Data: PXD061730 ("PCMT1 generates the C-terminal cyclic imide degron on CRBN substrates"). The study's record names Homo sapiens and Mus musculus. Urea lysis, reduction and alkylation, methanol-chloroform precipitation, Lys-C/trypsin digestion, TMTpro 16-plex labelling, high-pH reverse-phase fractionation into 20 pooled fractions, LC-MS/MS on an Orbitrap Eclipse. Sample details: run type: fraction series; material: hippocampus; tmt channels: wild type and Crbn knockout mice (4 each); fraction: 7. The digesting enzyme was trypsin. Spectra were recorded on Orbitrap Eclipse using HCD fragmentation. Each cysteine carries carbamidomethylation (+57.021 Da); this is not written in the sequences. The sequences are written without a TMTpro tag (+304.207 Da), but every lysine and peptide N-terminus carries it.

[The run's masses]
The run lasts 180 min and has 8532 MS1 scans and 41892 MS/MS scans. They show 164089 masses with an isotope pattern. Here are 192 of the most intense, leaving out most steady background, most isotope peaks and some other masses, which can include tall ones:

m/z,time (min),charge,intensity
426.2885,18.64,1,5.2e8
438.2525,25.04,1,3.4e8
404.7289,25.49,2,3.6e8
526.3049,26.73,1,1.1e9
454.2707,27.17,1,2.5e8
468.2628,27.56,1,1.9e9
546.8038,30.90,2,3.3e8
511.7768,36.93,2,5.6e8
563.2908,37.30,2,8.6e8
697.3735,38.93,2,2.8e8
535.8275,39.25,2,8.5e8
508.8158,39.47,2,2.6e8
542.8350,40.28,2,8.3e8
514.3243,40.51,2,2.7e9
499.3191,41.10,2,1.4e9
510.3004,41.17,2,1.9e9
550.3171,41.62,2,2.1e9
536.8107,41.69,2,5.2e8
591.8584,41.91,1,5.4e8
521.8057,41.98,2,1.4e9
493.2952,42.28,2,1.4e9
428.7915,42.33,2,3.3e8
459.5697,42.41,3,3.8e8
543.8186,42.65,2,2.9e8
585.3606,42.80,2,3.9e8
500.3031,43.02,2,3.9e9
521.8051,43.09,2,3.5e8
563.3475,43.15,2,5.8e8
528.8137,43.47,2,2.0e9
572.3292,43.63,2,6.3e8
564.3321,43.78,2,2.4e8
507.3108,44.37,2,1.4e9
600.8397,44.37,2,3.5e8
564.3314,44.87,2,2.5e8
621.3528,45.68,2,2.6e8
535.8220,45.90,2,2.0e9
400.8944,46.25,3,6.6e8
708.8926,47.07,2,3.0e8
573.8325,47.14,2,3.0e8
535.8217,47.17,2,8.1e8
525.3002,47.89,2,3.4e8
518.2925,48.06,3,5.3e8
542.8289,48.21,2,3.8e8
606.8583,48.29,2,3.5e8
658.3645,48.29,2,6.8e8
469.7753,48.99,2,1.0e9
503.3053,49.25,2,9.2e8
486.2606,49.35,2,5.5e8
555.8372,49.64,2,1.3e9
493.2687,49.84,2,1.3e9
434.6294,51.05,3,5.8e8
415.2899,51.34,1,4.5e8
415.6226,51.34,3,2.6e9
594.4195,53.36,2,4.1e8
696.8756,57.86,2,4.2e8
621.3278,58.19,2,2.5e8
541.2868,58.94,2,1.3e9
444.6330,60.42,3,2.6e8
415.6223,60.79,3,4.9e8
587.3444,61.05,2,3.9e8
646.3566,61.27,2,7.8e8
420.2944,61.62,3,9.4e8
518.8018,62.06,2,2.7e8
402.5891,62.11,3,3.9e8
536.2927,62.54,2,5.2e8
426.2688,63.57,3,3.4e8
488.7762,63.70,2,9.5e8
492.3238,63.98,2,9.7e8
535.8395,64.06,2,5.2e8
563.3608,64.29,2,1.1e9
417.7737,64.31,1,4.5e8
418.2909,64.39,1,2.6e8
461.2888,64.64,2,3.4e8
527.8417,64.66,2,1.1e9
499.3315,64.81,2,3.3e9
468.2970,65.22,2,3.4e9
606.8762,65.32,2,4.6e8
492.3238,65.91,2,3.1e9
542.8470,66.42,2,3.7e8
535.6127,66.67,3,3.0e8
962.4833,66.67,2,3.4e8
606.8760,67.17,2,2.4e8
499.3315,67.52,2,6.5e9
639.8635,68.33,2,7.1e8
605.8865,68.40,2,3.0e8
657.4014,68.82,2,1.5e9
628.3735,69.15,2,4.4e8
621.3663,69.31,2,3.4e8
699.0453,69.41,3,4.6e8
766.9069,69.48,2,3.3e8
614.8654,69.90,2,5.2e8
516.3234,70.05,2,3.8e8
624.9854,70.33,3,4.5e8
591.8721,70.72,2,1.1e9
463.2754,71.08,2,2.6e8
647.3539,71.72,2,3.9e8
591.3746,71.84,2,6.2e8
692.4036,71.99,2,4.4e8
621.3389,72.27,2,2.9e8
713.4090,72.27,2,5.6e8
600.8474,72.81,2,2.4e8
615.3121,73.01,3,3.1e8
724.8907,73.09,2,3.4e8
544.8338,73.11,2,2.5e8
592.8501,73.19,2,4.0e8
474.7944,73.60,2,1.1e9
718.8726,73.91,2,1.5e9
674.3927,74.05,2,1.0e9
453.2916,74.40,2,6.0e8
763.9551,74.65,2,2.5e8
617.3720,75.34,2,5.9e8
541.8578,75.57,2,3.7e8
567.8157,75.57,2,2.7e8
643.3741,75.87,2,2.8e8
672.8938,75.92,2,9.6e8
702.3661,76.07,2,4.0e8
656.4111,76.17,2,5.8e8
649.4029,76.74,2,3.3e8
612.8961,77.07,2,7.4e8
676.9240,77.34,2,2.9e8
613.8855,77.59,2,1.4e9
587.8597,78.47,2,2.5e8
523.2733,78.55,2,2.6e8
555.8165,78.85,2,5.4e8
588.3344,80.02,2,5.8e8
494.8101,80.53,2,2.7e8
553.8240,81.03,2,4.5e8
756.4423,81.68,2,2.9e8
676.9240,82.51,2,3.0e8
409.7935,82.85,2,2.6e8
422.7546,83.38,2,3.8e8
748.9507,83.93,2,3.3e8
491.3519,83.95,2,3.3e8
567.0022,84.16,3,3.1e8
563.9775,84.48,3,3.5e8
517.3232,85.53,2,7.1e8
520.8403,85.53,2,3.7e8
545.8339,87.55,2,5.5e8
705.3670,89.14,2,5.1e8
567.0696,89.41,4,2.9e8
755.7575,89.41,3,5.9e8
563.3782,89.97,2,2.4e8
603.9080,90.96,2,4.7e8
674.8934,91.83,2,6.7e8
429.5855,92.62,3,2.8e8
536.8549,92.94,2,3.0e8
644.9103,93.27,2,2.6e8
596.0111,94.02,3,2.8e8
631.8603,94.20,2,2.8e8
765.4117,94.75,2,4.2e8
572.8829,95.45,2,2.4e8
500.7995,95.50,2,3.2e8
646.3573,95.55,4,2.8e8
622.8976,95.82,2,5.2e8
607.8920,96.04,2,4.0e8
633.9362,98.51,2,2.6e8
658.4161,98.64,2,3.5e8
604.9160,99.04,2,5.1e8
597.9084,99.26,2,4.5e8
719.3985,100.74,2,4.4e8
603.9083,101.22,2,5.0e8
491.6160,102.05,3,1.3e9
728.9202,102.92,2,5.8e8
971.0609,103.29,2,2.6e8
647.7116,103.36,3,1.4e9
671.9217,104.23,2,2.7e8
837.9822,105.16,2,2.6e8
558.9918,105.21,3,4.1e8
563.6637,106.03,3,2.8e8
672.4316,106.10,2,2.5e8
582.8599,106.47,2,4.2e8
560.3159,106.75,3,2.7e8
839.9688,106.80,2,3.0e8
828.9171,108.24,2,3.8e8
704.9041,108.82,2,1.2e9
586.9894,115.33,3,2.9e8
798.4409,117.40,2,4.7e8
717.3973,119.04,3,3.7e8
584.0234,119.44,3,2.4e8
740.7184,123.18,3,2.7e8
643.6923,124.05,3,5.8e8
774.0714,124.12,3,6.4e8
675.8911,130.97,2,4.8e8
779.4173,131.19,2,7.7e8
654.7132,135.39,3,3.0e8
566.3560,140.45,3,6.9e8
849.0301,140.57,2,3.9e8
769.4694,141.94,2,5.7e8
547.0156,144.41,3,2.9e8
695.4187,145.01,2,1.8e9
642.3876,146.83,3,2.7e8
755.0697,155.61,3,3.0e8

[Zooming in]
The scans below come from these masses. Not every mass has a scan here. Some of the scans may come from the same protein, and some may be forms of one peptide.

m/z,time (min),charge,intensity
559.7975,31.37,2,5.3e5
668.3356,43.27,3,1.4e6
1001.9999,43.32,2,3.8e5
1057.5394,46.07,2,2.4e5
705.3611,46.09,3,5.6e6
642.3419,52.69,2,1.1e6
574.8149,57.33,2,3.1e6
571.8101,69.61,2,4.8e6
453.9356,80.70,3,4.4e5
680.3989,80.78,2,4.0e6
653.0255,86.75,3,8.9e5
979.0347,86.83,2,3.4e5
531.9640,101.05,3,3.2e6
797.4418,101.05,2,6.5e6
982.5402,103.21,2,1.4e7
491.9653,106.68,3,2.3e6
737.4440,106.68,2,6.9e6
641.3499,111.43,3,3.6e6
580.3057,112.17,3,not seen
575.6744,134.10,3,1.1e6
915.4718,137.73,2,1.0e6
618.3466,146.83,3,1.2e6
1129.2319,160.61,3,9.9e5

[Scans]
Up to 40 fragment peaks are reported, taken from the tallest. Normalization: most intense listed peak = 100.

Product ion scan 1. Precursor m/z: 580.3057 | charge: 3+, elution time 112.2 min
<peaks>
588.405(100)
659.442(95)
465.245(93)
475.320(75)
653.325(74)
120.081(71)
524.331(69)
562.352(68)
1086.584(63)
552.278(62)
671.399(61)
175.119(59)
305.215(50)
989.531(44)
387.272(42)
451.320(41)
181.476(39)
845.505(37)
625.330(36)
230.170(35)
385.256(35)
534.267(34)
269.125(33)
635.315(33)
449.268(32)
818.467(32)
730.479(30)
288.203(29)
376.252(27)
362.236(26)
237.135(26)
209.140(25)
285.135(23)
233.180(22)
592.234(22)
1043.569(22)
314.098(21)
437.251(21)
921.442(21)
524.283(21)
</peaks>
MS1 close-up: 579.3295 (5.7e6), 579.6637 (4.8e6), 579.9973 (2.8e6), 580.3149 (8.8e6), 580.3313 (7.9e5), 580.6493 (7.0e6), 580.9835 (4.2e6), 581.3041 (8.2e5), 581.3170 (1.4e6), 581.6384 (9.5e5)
Top hit: CSTPGNFFHVLR
Match probability: 99%
Lower-ranked matches: n/a
Peak assignments:
| m/z | ion |
|---|---|
| 120.081 | imm F |
| 175.119 | y1 |
| 209.140 | int HV-CO |
| 237.135 | int HV |
| 269.125 | int PGN |
| 285.135 | int FH |
| 288.203 | y2 |
| 305.215 | tag ion |
| 387.272 | y3 |
| 437.251 | a1 |
| 465.245 | b1 |
| 524.283 | a2 |
| 524.331 | y4 |
| 534.267 | b2-H2O |
| 552.278 | b2 |
| 625.330 | a3 |
| 635.315 | b3-H2O |
| 653.325 | b3 |
| 671.399 | y5 |
| 818.467 | y6 |
| 921.442 | b6 |
| 989.531 | y8 |
| 1086.584 | y9 |

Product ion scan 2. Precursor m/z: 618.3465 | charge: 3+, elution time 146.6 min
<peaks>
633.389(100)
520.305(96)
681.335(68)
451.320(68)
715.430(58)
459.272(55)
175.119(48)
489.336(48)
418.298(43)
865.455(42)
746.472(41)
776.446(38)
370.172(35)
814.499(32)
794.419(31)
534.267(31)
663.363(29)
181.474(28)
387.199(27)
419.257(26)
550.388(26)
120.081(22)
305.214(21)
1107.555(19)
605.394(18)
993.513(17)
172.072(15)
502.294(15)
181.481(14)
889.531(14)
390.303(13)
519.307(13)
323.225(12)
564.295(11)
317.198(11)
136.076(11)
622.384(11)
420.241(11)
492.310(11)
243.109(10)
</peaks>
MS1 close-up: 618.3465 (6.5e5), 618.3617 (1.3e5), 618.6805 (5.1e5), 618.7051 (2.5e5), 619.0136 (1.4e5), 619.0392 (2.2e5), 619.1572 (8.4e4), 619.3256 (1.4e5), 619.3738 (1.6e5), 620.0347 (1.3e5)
Top hit: NTLLNGAAIFFPDR
Match probability: 99%
Lower-ranked matches: n/a
Peak assignments:
| m/z | ion |
|---|---|
| 120.081 | imm F |
| 172.072 | int NG |
| 175.119 | y1 |
| 243.109 | int NGA |
| 305.214 | tag ion |
| 370.172 | y3-NH3 |
| 387.199 | y3 |
| 419.257 | b1 |
| 492.310 | a2 |
| 502.294 | b2-H2O |
| 520.305 | b2 |
| 534.267 | y4 |
| 605.394 | a3 |
| 633.389 | b3 |
| 681.335 | y5 |
| 746.472 | b4 |
| 794.419 | y6 |
| 865.455 | y7 |
| 993.513 | y9 |
| 1107.555 | y10 |
Probable co-eluting peptide: GSDVIIMLVGNK, charge 3, m/z 618.71; its peaks: y1 451.320, b3 564.295, y3 622.384, b4 663.363, b5 776.446, b6 889.531

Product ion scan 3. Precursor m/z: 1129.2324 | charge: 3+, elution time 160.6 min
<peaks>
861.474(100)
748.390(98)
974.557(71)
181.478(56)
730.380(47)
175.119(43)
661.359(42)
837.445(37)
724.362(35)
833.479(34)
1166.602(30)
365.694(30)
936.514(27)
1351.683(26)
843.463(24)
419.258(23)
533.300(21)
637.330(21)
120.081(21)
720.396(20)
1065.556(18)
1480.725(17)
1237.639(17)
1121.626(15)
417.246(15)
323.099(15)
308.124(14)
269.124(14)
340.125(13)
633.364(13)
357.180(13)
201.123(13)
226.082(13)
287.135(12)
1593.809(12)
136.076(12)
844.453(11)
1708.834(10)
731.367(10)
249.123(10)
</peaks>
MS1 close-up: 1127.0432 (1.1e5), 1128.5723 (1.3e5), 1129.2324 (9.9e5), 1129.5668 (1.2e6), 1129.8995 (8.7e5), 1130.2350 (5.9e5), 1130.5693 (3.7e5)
Top hit: NNQSIIFENNQADLENATEVLSGYLER
Match probability: 99%
Lower-ranked matches: n/a
Peak assignments:
| m/z | ion |
|---|---|
| 120.081 | imm F |
| 136.076 | imm Y |
| 175.119 | y1 |
| 201.123 | int SI |
| 287.135 | y2-NH3 |
| 308.124 | int SGY |
| 417.246 | y3 |
| 419.258 | b1 |
| 533.300 | b2 |
| 633.364 | a3 |
| 637.330 | y5 |
| 661.359 | b3 |
| 720.396 | a4 |
| 724.362 | y6 |
| 730.380 | b4-H2O |
| 731.367 | b4-NH3 |
| 748.390 | b4 |
| 833.479 | a5 |
| 837.445 | y7 |
| 843.463 | b5-H2O |
| 844.453 | b5-NH3 |
| 861.474 | b5 |
| 936.514 | y8 |
| 974.557 | b6 |
| 1065.556 | y9 |
| 1121.626 | b7 |
| 1166.602 | y10 |
| 1237.639 | y11 |
| 1351.683 | y12 |
| 1480.725 | y13 |
| 1593.809 | y14 |
| 1708.834 | y15 |

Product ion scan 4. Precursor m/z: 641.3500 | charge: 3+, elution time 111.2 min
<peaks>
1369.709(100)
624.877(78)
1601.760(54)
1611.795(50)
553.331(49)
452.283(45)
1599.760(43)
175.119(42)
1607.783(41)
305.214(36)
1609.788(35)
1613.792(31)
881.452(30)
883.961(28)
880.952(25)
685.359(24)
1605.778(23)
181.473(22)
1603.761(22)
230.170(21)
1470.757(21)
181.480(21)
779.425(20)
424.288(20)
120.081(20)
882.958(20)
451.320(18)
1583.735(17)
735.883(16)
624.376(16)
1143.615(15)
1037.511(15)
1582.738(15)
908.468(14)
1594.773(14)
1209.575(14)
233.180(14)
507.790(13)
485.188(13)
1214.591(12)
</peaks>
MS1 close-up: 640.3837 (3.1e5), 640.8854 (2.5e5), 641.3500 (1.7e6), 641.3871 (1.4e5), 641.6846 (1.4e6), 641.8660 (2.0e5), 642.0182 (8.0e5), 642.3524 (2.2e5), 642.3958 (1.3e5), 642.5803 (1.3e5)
Top hit: MTLEEELQEAIRR
Match probability: 70%
Lower-ranked matches: something unlisted (30%)
Peak assignments:
| m/z | ion |
|---|---|
| 175.119 | y1 |
| 305.214 | tag ion |
| 507.790 | y8++ |
| 779.425 | b4 |
| 908.468 | b5 |
| 1037.511 | b6 |
| 1143.615 | y9 |

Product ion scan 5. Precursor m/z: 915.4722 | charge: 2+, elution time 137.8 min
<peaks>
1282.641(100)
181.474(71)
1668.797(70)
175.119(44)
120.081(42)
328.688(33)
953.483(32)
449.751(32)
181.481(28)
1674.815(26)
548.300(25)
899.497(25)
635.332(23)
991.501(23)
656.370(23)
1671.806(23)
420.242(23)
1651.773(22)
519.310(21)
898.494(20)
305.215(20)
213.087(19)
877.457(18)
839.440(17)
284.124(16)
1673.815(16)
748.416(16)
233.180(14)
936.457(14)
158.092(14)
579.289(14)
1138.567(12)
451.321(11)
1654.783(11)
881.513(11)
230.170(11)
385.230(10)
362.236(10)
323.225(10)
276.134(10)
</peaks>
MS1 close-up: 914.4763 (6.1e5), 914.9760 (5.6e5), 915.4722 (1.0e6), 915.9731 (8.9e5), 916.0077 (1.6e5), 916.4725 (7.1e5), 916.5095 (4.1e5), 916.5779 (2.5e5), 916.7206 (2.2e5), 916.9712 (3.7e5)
Top hit: GADSLENFLFQER
Match probability: 99%
Lower-ranked matches: n/a
Peak assignments:
| m/z | ion |
|---|---|
| 120.081 | imm F |
| 158.092 | y1-NH3 |
| 175.119 | y1 |
| 276.134 | int FQ |
| 305.215 | tag ion |
| 362.236 | b1 |
| 548.300 | b3 |
| 579.289 | y4 |
| 635.332 | b4 |
| 748.416 | b5 |
| 839.440 | y6 |
| 877.457 | b6 |
| 936.457 | y7-NH3 |
| 953.483 | y7 |
| 991.501 | b7 |
| 1138.567 | b8 |
| 1282.641 | y10 |

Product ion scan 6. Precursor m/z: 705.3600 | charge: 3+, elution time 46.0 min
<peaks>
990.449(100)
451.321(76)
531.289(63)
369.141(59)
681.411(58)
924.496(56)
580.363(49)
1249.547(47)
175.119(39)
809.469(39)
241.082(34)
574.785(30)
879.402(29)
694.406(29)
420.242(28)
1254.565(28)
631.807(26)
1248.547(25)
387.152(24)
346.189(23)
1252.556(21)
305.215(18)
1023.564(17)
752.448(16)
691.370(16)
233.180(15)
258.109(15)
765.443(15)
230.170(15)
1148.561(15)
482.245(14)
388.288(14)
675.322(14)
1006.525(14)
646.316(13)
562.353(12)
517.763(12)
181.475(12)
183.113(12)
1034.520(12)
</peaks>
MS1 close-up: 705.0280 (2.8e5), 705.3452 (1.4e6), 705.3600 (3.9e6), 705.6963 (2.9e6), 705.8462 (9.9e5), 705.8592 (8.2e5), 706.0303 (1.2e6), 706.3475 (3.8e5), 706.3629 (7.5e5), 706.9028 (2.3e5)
Top hit: RDDNSAANNSANEK
Match probability: 99%
Lower-ranked matches: n/a
Peak assignments:
| m/z | ion |
|---|---|
| 305.215 | tag ion |
| 346.189 | b3++ |
| 451.321 | y1 |
| 482.245 | b6++ |
| 517.763 | b7++ |
| 562.353 | y2-H2O |
| 574.785 | b8++ |
| 580.363 | y2 |
| 631.807 | b9++ |
| 675.322 | b10++ |
| 691.370 | b3 |
| 694.406 | y3 |
| 765.443 | y4 |
| 1006.525 | a7 |
| 1034.520 | b7 |
| 1148.561 | b8 |

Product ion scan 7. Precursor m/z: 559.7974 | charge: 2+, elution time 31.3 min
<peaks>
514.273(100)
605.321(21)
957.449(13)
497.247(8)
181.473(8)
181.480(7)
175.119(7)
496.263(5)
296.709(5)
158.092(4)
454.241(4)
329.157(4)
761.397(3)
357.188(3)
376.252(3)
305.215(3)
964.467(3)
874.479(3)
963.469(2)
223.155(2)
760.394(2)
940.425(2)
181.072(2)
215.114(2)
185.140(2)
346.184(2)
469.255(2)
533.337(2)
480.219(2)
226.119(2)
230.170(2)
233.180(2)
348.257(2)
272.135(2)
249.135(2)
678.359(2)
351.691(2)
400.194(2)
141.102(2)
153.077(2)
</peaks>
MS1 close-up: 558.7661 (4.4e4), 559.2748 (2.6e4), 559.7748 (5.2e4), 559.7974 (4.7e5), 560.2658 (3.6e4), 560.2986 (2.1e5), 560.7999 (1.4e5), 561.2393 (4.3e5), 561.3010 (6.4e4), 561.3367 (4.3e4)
Top hit: AGGDPAGGGR
Match probability: 90%
Lower-ranked matches: n/a
Peak assignments:
| m/z | ion |
|---|---|
| 158.092 | y1-NH3 |
| 175.119 | y1 |
| 215.114 | y2-NH3 |
| 226.119 | int PAG |
| 272.135 | y3-NH3 |
| 305.215 | tag ion |
| 329.157 | y4-NH3 |
| 346.184 | y4 |
| 348.257 | a1 |
| 376.252 | b1 |
| 400.194 | y5-NH3 |
| 497.247 | y6-NH3 |
| 514.273 | y6 |
| 605.321 | b4 |

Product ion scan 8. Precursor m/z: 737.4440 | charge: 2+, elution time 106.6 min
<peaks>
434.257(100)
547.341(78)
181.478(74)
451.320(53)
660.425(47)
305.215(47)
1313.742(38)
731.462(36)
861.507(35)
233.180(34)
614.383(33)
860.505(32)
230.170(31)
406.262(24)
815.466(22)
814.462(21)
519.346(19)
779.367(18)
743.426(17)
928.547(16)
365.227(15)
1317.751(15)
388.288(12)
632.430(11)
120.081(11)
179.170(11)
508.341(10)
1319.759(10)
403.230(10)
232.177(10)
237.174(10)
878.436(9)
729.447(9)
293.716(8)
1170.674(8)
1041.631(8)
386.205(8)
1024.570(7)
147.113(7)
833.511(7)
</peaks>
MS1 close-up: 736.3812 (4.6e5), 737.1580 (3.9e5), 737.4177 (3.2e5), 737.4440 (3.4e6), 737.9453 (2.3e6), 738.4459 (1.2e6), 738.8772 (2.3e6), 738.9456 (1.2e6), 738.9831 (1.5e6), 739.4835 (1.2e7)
Top hit: ELLAEYK
Match probability: 99%
Lower-ranked matches: n/a
Peak assignments:
| m/z | ion |
|---|---|
| 305.215 | tag ion |
| 406.262 | a1 |
| 434.257 | b1 |
| 451.320 | y1 |
| 519.346 | a2 |
| 547.341 | b2 |
| 614.383 | y2 |
| 632.430 | a3 |
| 660.425 | b3 |
| 731.462 | b4 |
| 743.426 | y3 |
| 814.462 | y4 |
| 815.466 | y4 isotope |
| 860.505 | b5 |
| 861.507 | b5 isotope |

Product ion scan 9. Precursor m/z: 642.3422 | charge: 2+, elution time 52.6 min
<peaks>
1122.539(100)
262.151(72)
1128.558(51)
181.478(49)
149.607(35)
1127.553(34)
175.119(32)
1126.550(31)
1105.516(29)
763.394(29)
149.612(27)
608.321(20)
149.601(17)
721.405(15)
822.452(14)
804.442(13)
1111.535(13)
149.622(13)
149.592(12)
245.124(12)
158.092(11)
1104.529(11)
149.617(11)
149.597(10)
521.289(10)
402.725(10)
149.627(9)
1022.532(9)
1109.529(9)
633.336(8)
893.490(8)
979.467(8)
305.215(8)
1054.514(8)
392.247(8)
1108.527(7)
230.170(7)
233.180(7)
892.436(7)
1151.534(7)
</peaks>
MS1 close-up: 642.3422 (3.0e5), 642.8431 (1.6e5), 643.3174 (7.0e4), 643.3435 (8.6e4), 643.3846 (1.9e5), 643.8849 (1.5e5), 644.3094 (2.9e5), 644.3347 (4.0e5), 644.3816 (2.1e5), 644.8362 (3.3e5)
Top hit: SESLTAESR
Match probability: 99%
Lower-ranked matches: n/a
Peak assignments:
| m/z | ion |
|---|---|
| 158.092 | y1-NH3 |
| 175.119 | y1 |
| 245.124 | y2-NH3 |
| 262.151 | y2 |
| 305.215 | tag ion |
| 392.247 | b1 |
| 521.289 | b2 |
| 608.321 | b3 |
| 633.336 | prec-H2O++ |
| 721.405 | b4 |
| 763.394 | y7 |
| 804.442 | b5-H2O |
| 822.452 | b5 |
| 892.436 | y8 |
| 893.490 | b6 |
| 1022.532 | b7 |

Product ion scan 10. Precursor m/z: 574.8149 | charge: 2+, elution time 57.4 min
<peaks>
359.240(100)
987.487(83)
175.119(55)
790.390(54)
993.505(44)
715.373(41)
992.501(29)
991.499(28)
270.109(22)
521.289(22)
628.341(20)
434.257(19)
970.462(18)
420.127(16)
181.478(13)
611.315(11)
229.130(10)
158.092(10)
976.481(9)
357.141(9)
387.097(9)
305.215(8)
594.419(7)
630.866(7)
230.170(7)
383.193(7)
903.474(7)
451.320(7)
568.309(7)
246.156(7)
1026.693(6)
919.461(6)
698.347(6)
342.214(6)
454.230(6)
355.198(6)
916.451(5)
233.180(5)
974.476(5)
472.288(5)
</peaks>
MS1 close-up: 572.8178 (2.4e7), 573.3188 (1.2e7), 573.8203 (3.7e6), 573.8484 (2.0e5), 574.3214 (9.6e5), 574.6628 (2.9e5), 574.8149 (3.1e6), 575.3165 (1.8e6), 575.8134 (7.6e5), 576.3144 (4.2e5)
Top hit: ESPGDLAR
Match probability: 99%
Lower-ranked matches: n/a
Peak assignments:
| m/z | ion |
|---|---|
| 158.092 | y1-NH3 |
| 175.119 | y1 |
| 229.130 | y2-NH3 |
| 246.156 | y2 |
| 270.109 | int PGD |
| 305.215 | tag ion |
| 342.214 | y3-NH3 |
| 357.141 | int SPGD |
| 359.240 | y3 |
| 383.193 | int PGDL |
| 434.257 | b1 |
| 454.230 | int PGDLA |
| 521.289 | b2 |
| 611.315 | y6-NH3 |
| 628.341 | y6 |
| 698.347 | y7-NH3 |
| 715.373 | y7 |
| 790.390 | b5 |
| 903.474 | b6 |

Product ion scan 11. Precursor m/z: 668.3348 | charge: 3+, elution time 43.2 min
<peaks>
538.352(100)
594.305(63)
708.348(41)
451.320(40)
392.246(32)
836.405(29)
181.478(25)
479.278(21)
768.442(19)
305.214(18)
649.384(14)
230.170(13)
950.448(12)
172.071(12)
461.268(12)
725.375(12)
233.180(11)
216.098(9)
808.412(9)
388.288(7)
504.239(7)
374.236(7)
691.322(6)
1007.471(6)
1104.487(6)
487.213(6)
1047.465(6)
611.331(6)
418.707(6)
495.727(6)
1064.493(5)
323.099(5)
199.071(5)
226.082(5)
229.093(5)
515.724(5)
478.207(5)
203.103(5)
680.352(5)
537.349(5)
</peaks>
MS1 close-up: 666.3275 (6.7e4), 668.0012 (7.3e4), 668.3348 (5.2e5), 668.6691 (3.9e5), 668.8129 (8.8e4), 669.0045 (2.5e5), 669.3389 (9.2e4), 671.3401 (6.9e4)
Top hit: SSDNQNGGGNTESK
Match probability: 99%
Lower-ranked matches: n/a
Peak assignments:
| m/z | ion |
|---|---|
| 172.071 | int NG |
| 216.098 | int NT |
| 229.093 | int NGG |
| 305.214 | tag ion |
| 392.246 | b1 |
| 451.320 | y1 |
| 461.268 | b2-H2O |
| 479.278 | b2 |
| 538.352 | y2 |
| 594.305 | b3 |
| 649.384 | y3-H2O |
| 680.352 | a4 |
| 691.322 | b4-NH3 |
| 708.348 | b4 |
| 768.442 | y4 |
| 808.412 | a5 |
| 836.405 | b5 |
| 950.448 | b6 |
| 1007.471 | b7 |
| 1047.465 | b8-NH3 |
| 1064.493 | b8 |
| 1104.487 | b9-NH3 |

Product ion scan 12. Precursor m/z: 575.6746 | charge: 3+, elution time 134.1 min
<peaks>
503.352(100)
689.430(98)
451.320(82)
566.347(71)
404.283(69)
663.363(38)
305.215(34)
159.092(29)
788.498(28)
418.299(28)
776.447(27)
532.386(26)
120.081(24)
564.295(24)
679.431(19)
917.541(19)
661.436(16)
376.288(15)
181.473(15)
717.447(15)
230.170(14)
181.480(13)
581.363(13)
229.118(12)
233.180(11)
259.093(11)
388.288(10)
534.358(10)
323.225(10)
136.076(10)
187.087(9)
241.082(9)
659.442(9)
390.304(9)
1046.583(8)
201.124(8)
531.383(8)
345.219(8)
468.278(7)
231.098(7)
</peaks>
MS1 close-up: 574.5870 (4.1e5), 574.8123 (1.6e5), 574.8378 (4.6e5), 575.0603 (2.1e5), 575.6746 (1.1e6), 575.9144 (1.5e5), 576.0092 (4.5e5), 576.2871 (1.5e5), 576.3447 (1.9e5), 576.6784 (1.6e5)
Top hit: VVWVEELDK
Match probability: 70%
Lower-ranked matches: VVWVEEIDK (30%)
Peak assignments (top candidate):
| m/z | ion |
|---|---|
| 159.092 | imm W |
| 201.124 | int VE-CO |
| 229.118 | int VE |
| 231.098 | int EE-CO |
| 241.082 | int EE-H2O |
| 259.093 | int EE |
| 305.215 | tag ion |
| 376.288 | a1 |
| 404.283 | b1 |
| 451.320 | y1 |
| 503.352 | b2 |
| 566.347 | y2 |
| 661.436 | a3 |
| 679.431 | y3 |
| 689.430 | b3 |
| 788.498 | b4 |
| 917.541 | b5 |
| 1046.583 | b6 |

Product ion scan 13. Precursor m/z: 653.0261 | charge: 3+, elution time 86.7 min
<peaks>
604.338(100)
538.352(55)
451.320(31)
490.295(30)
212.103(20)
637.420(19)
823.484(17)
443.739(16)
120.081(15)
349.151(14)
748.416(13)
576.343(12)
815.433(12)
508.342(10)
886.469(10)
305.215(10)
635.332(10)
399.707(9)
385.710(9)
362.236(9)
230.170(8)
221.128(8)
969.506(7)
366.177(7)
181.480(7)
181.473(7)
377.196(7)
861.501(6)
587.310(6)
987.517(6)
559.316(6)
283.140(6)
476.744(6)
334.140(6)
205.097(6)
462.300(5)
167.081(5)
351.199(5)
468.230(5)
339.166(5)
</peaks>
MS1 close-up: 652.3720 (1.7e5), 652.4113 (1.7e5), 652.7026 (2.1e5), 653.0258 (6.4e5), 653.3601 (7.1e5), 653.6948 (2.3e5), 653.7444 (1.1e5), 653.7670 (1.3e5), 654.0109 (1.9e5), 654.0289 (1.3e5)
Top hit: GQNPNATFGEVSK
Match probability: 99%
Lower-ranked matches: n/a
Peak assignments:
| m/z | ion |
|---|---|
| 120.081 | imm F |
| 205.097 | int FG |
| 212.103 | int NP |
| 283.140 | int PNA |
| 305.215 | tag ion |
| 334.140 | int FGE |
| 362.236 | b1 |
| 451.320 | y1 |
| 462.300 | a2 |
| 490.295 | b2 |
| 538.352 | y2 |
| 576.343 | a3 |
| 587.310 | b3-NH3 |
| 604.338 | b3 |
| 637.420 | y3 |
| 815.433 | b5 |
| 823.484 | y5 |
| 886.469 | b6 |
| 969.506 | b7-H2O |
| 987.517 | b7 |

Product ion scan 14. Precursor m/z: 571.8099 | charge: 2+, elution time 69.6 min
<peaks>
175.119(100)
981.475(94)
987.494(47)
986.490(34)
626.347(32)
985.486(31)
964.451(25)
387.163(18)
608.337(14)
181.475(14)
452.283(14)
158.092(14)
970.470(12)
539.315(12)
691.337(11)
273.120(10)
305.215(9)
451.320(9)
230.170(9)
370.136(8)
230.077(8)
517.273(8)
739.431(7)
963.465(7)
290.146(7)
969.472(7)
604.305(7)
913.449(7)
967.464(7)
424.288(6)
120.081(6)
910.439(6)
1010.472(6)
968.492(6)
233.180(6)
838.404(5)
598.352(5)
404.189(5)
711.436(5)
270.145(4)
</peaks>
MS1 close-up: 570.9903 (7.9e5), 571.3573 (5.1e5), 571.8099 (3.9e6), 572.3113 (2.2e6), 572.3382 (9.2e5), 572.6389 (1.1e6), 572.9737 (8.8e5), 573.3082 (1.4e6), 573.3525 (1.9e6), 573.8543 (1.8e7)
Top hit: FSSINDR
Match probability: 60%
Lower-ranked matches: FSSLNDR (40%)
Peak assignments (top candidate):
| m/z | ion |
|---|---|
| 120.081 | imm F |
| 158.092 | y1-NH3 |
| 175.119 | y1 |
| 230.077 | int ND |
| 273.120 | y2-NH3 |
| 290.146 | y2 |
| 305.215 | tag ion |
| 387.163 | y3-NH3 |
| 404.189 | y3 |
| 424.288 | a1 |
| 452.283 | b1 |
| 517.273 | y4 |
| 539.315 | b2 |
| 598.352 | a3 |
| 604.305 | y5 |
| 608.337 | b3-H2O |
| 626.347 | b3 |
| 691.337 | y6 |
| 711.436 | a4 |
| 739.431 | b4 |
| 968.492 | b6 |

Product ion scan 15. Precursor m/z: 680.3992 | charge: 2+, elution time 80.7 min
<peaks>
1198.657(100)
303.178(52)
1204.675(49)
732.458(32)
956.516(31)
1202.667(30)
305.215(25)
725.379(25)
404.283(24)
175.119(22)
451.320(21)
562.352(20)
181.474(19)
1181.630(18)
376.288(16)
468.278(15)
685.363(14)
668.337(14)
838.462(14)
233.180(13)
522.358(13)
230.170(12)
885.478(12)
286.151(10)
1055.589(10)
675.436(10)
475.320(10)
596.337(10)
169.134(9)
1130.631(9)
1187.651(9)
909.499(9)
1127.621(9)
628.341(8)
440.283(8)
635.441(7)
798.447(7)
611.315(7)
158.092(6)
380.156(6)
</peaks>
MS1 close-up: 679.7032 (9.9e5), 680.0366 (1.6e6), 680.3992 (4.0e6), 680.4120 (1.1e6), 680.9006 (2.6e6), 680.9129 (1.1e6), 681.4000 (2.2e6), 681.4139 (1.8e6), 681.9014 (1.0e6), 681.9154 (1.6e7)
Top hit: VASLGPVEQR
Match probability: 99%
Lower-ranked matches: n/a
Peak assignments:
| m/z | ion |
|---|---|
| 158.092 | y1-NH3 |
| 175.119 | y1 |
| 286.151 | y2-NH3 |
| 303.178 | y2 |
| 305.215 | tag ion |
| 376.288 | a1 |
| 404.283 | b1 |
| 475.320 | b2 |
| 562.352 | b3 |
| 611.315 | y5-NH3 |
| 628.341 | y5 |
| 668.337 | y6-NH3 |
| 675.436 | b4 |
| 685.363 | y6 |
| 732.458 | b5 |
| 798.447 | y7 |
| 885.478 | y8 |
| 956.516 | y9 |

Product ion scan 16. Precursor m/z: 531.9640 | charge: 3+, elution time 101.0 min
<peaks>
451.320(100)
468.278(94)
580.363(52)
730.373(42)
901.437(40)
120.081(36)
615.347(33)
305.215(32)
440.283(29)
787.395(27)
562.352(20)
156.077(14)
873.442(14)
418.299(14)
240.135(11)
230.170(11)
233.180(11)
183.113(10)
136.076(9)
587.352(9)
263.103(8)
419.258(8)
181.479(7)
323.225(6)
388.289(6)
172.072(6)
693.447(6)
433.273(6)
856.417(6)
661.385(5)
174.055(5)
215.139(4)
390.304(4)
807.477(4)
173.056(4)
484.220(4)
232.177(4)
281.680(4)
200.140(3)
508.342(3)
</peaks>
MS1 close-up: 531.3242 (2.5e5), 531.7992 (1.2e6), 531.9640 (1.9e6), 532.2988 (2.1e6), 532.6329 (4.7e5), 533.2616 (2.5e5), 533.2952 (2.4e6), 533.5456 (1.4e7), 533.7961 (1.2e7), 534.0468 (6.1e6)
Top hit: YFDGNLEK
Match probability: 99%
Lower-ranked matches: n/a
Peak assignments:
| m/z | ion |
|---|---|
| 120.081 | imm F |
| 136.076 | imm Y |
| 172.072 | int GN |
| 173.056 | int DG |
| 263.103 | int FD |
| 281.680 | y2-H2O++ |
| 305.215 | tag ion |
| 440.283 | a1 |
| 451.320 | y1 |
| 468.278 | b1 |
| 562.352 | y2-H2O |
| 580.363 | y2 |
| 587.352 | a2 |
| 615.347 | b2 |
| 693.447 | y3 |
| 730.373 | b3 |
| 787.395 | b4 |
| 873.442 | a5 |
| 901.437 | b5 |

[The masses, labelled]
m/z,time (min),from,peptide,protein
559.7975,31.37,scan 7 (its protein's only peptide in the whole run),AGGDPAGGGR,Mcm3ap (rests on one peptide)
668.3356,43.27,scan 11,SSDNQNGGGNTESK,Ddx3y
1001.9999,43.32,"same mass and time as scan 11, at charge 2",SSDNQNGGGNTESK,Ddx3y
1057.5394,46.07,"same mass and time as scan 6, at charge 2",RDDNSAANNSANEK,Eif4g2
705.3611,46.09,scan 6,RDDNSAANNSANEK,Eif4g2
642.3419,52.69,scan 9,SESLTAESR,Herc1
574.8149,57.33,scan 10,ESPGDLAR,Zzef1
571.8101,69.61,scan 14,FSSINDR (I or L uncertain),Zzef1
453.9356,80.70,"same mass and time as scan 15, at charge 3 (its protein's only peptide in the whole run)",VASLGPVEQR,Ndufaf7 (rests on one peptide)
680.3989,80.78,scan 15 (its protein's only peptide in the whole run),VASLGPVEQR,Ndufaf7 (rests on one peptide)
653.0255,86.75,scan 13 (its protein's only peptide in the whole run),GQNPNATFGEVSK,Tox (or a close relative) (rests on one peptide)
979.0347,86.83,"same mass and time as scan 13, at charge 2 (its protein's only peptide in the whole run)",GQNPNATFGEVSK,Tox (or a close relative) (rests on one peptide)
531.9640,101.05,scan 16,YFDGNLEK,Arih1
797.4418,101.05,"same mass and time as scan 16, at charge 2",YFDGNLEK,Arih1
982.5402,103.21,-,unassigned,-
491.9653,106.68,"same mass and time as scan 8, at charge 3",ELLAEYK,Suox
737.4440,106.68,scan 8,ELLAEYK,Suox
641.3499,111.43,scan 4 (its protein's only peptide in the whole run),MTLEEELQEAIRR (uncertain),"Mamstr, if the peptide is right (rests on one peptide)"
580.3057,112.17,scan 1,CSTPGNFFHVLR,Ogdh
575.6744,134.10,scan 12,VVWVEELDK (I or L uncertain),Ddx3y (or a close relative)
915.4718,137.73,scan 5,GADSLENFLFQER,Ddx3y
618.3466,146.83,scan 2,NTLLNGAAIFFPDR,Zzef1
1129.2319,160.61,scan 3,NNQSIIFENNQADLENATEVLSGYLER,Arih1

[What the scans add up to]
- Scans 2, 10 and 14: 3 peptides of Zinc finger ZZ-type and EF-hand domain-containing protein 1 (Zzef1, Q5SSH7). These scans cover residues 232-239, 857-870 and 1660-1666 of its 2924 residues.
- Scans 3 and 16: 2 peptides of E3 ubiquitin-protein ligase ARIH1 (Arih1, Q9Z1K5). These scans cover residues 147-154 and 483-509 of its 555 residues.
- Scans 5, 11 and 12: 3 peptides of ATP-dependent RNA helicase DDX3Y (Ddx3y, Q62095). These scans cover residues 23-36, 418-426 and 452-464 of its 658 residues. 1 of the peptides could also come from a close relative.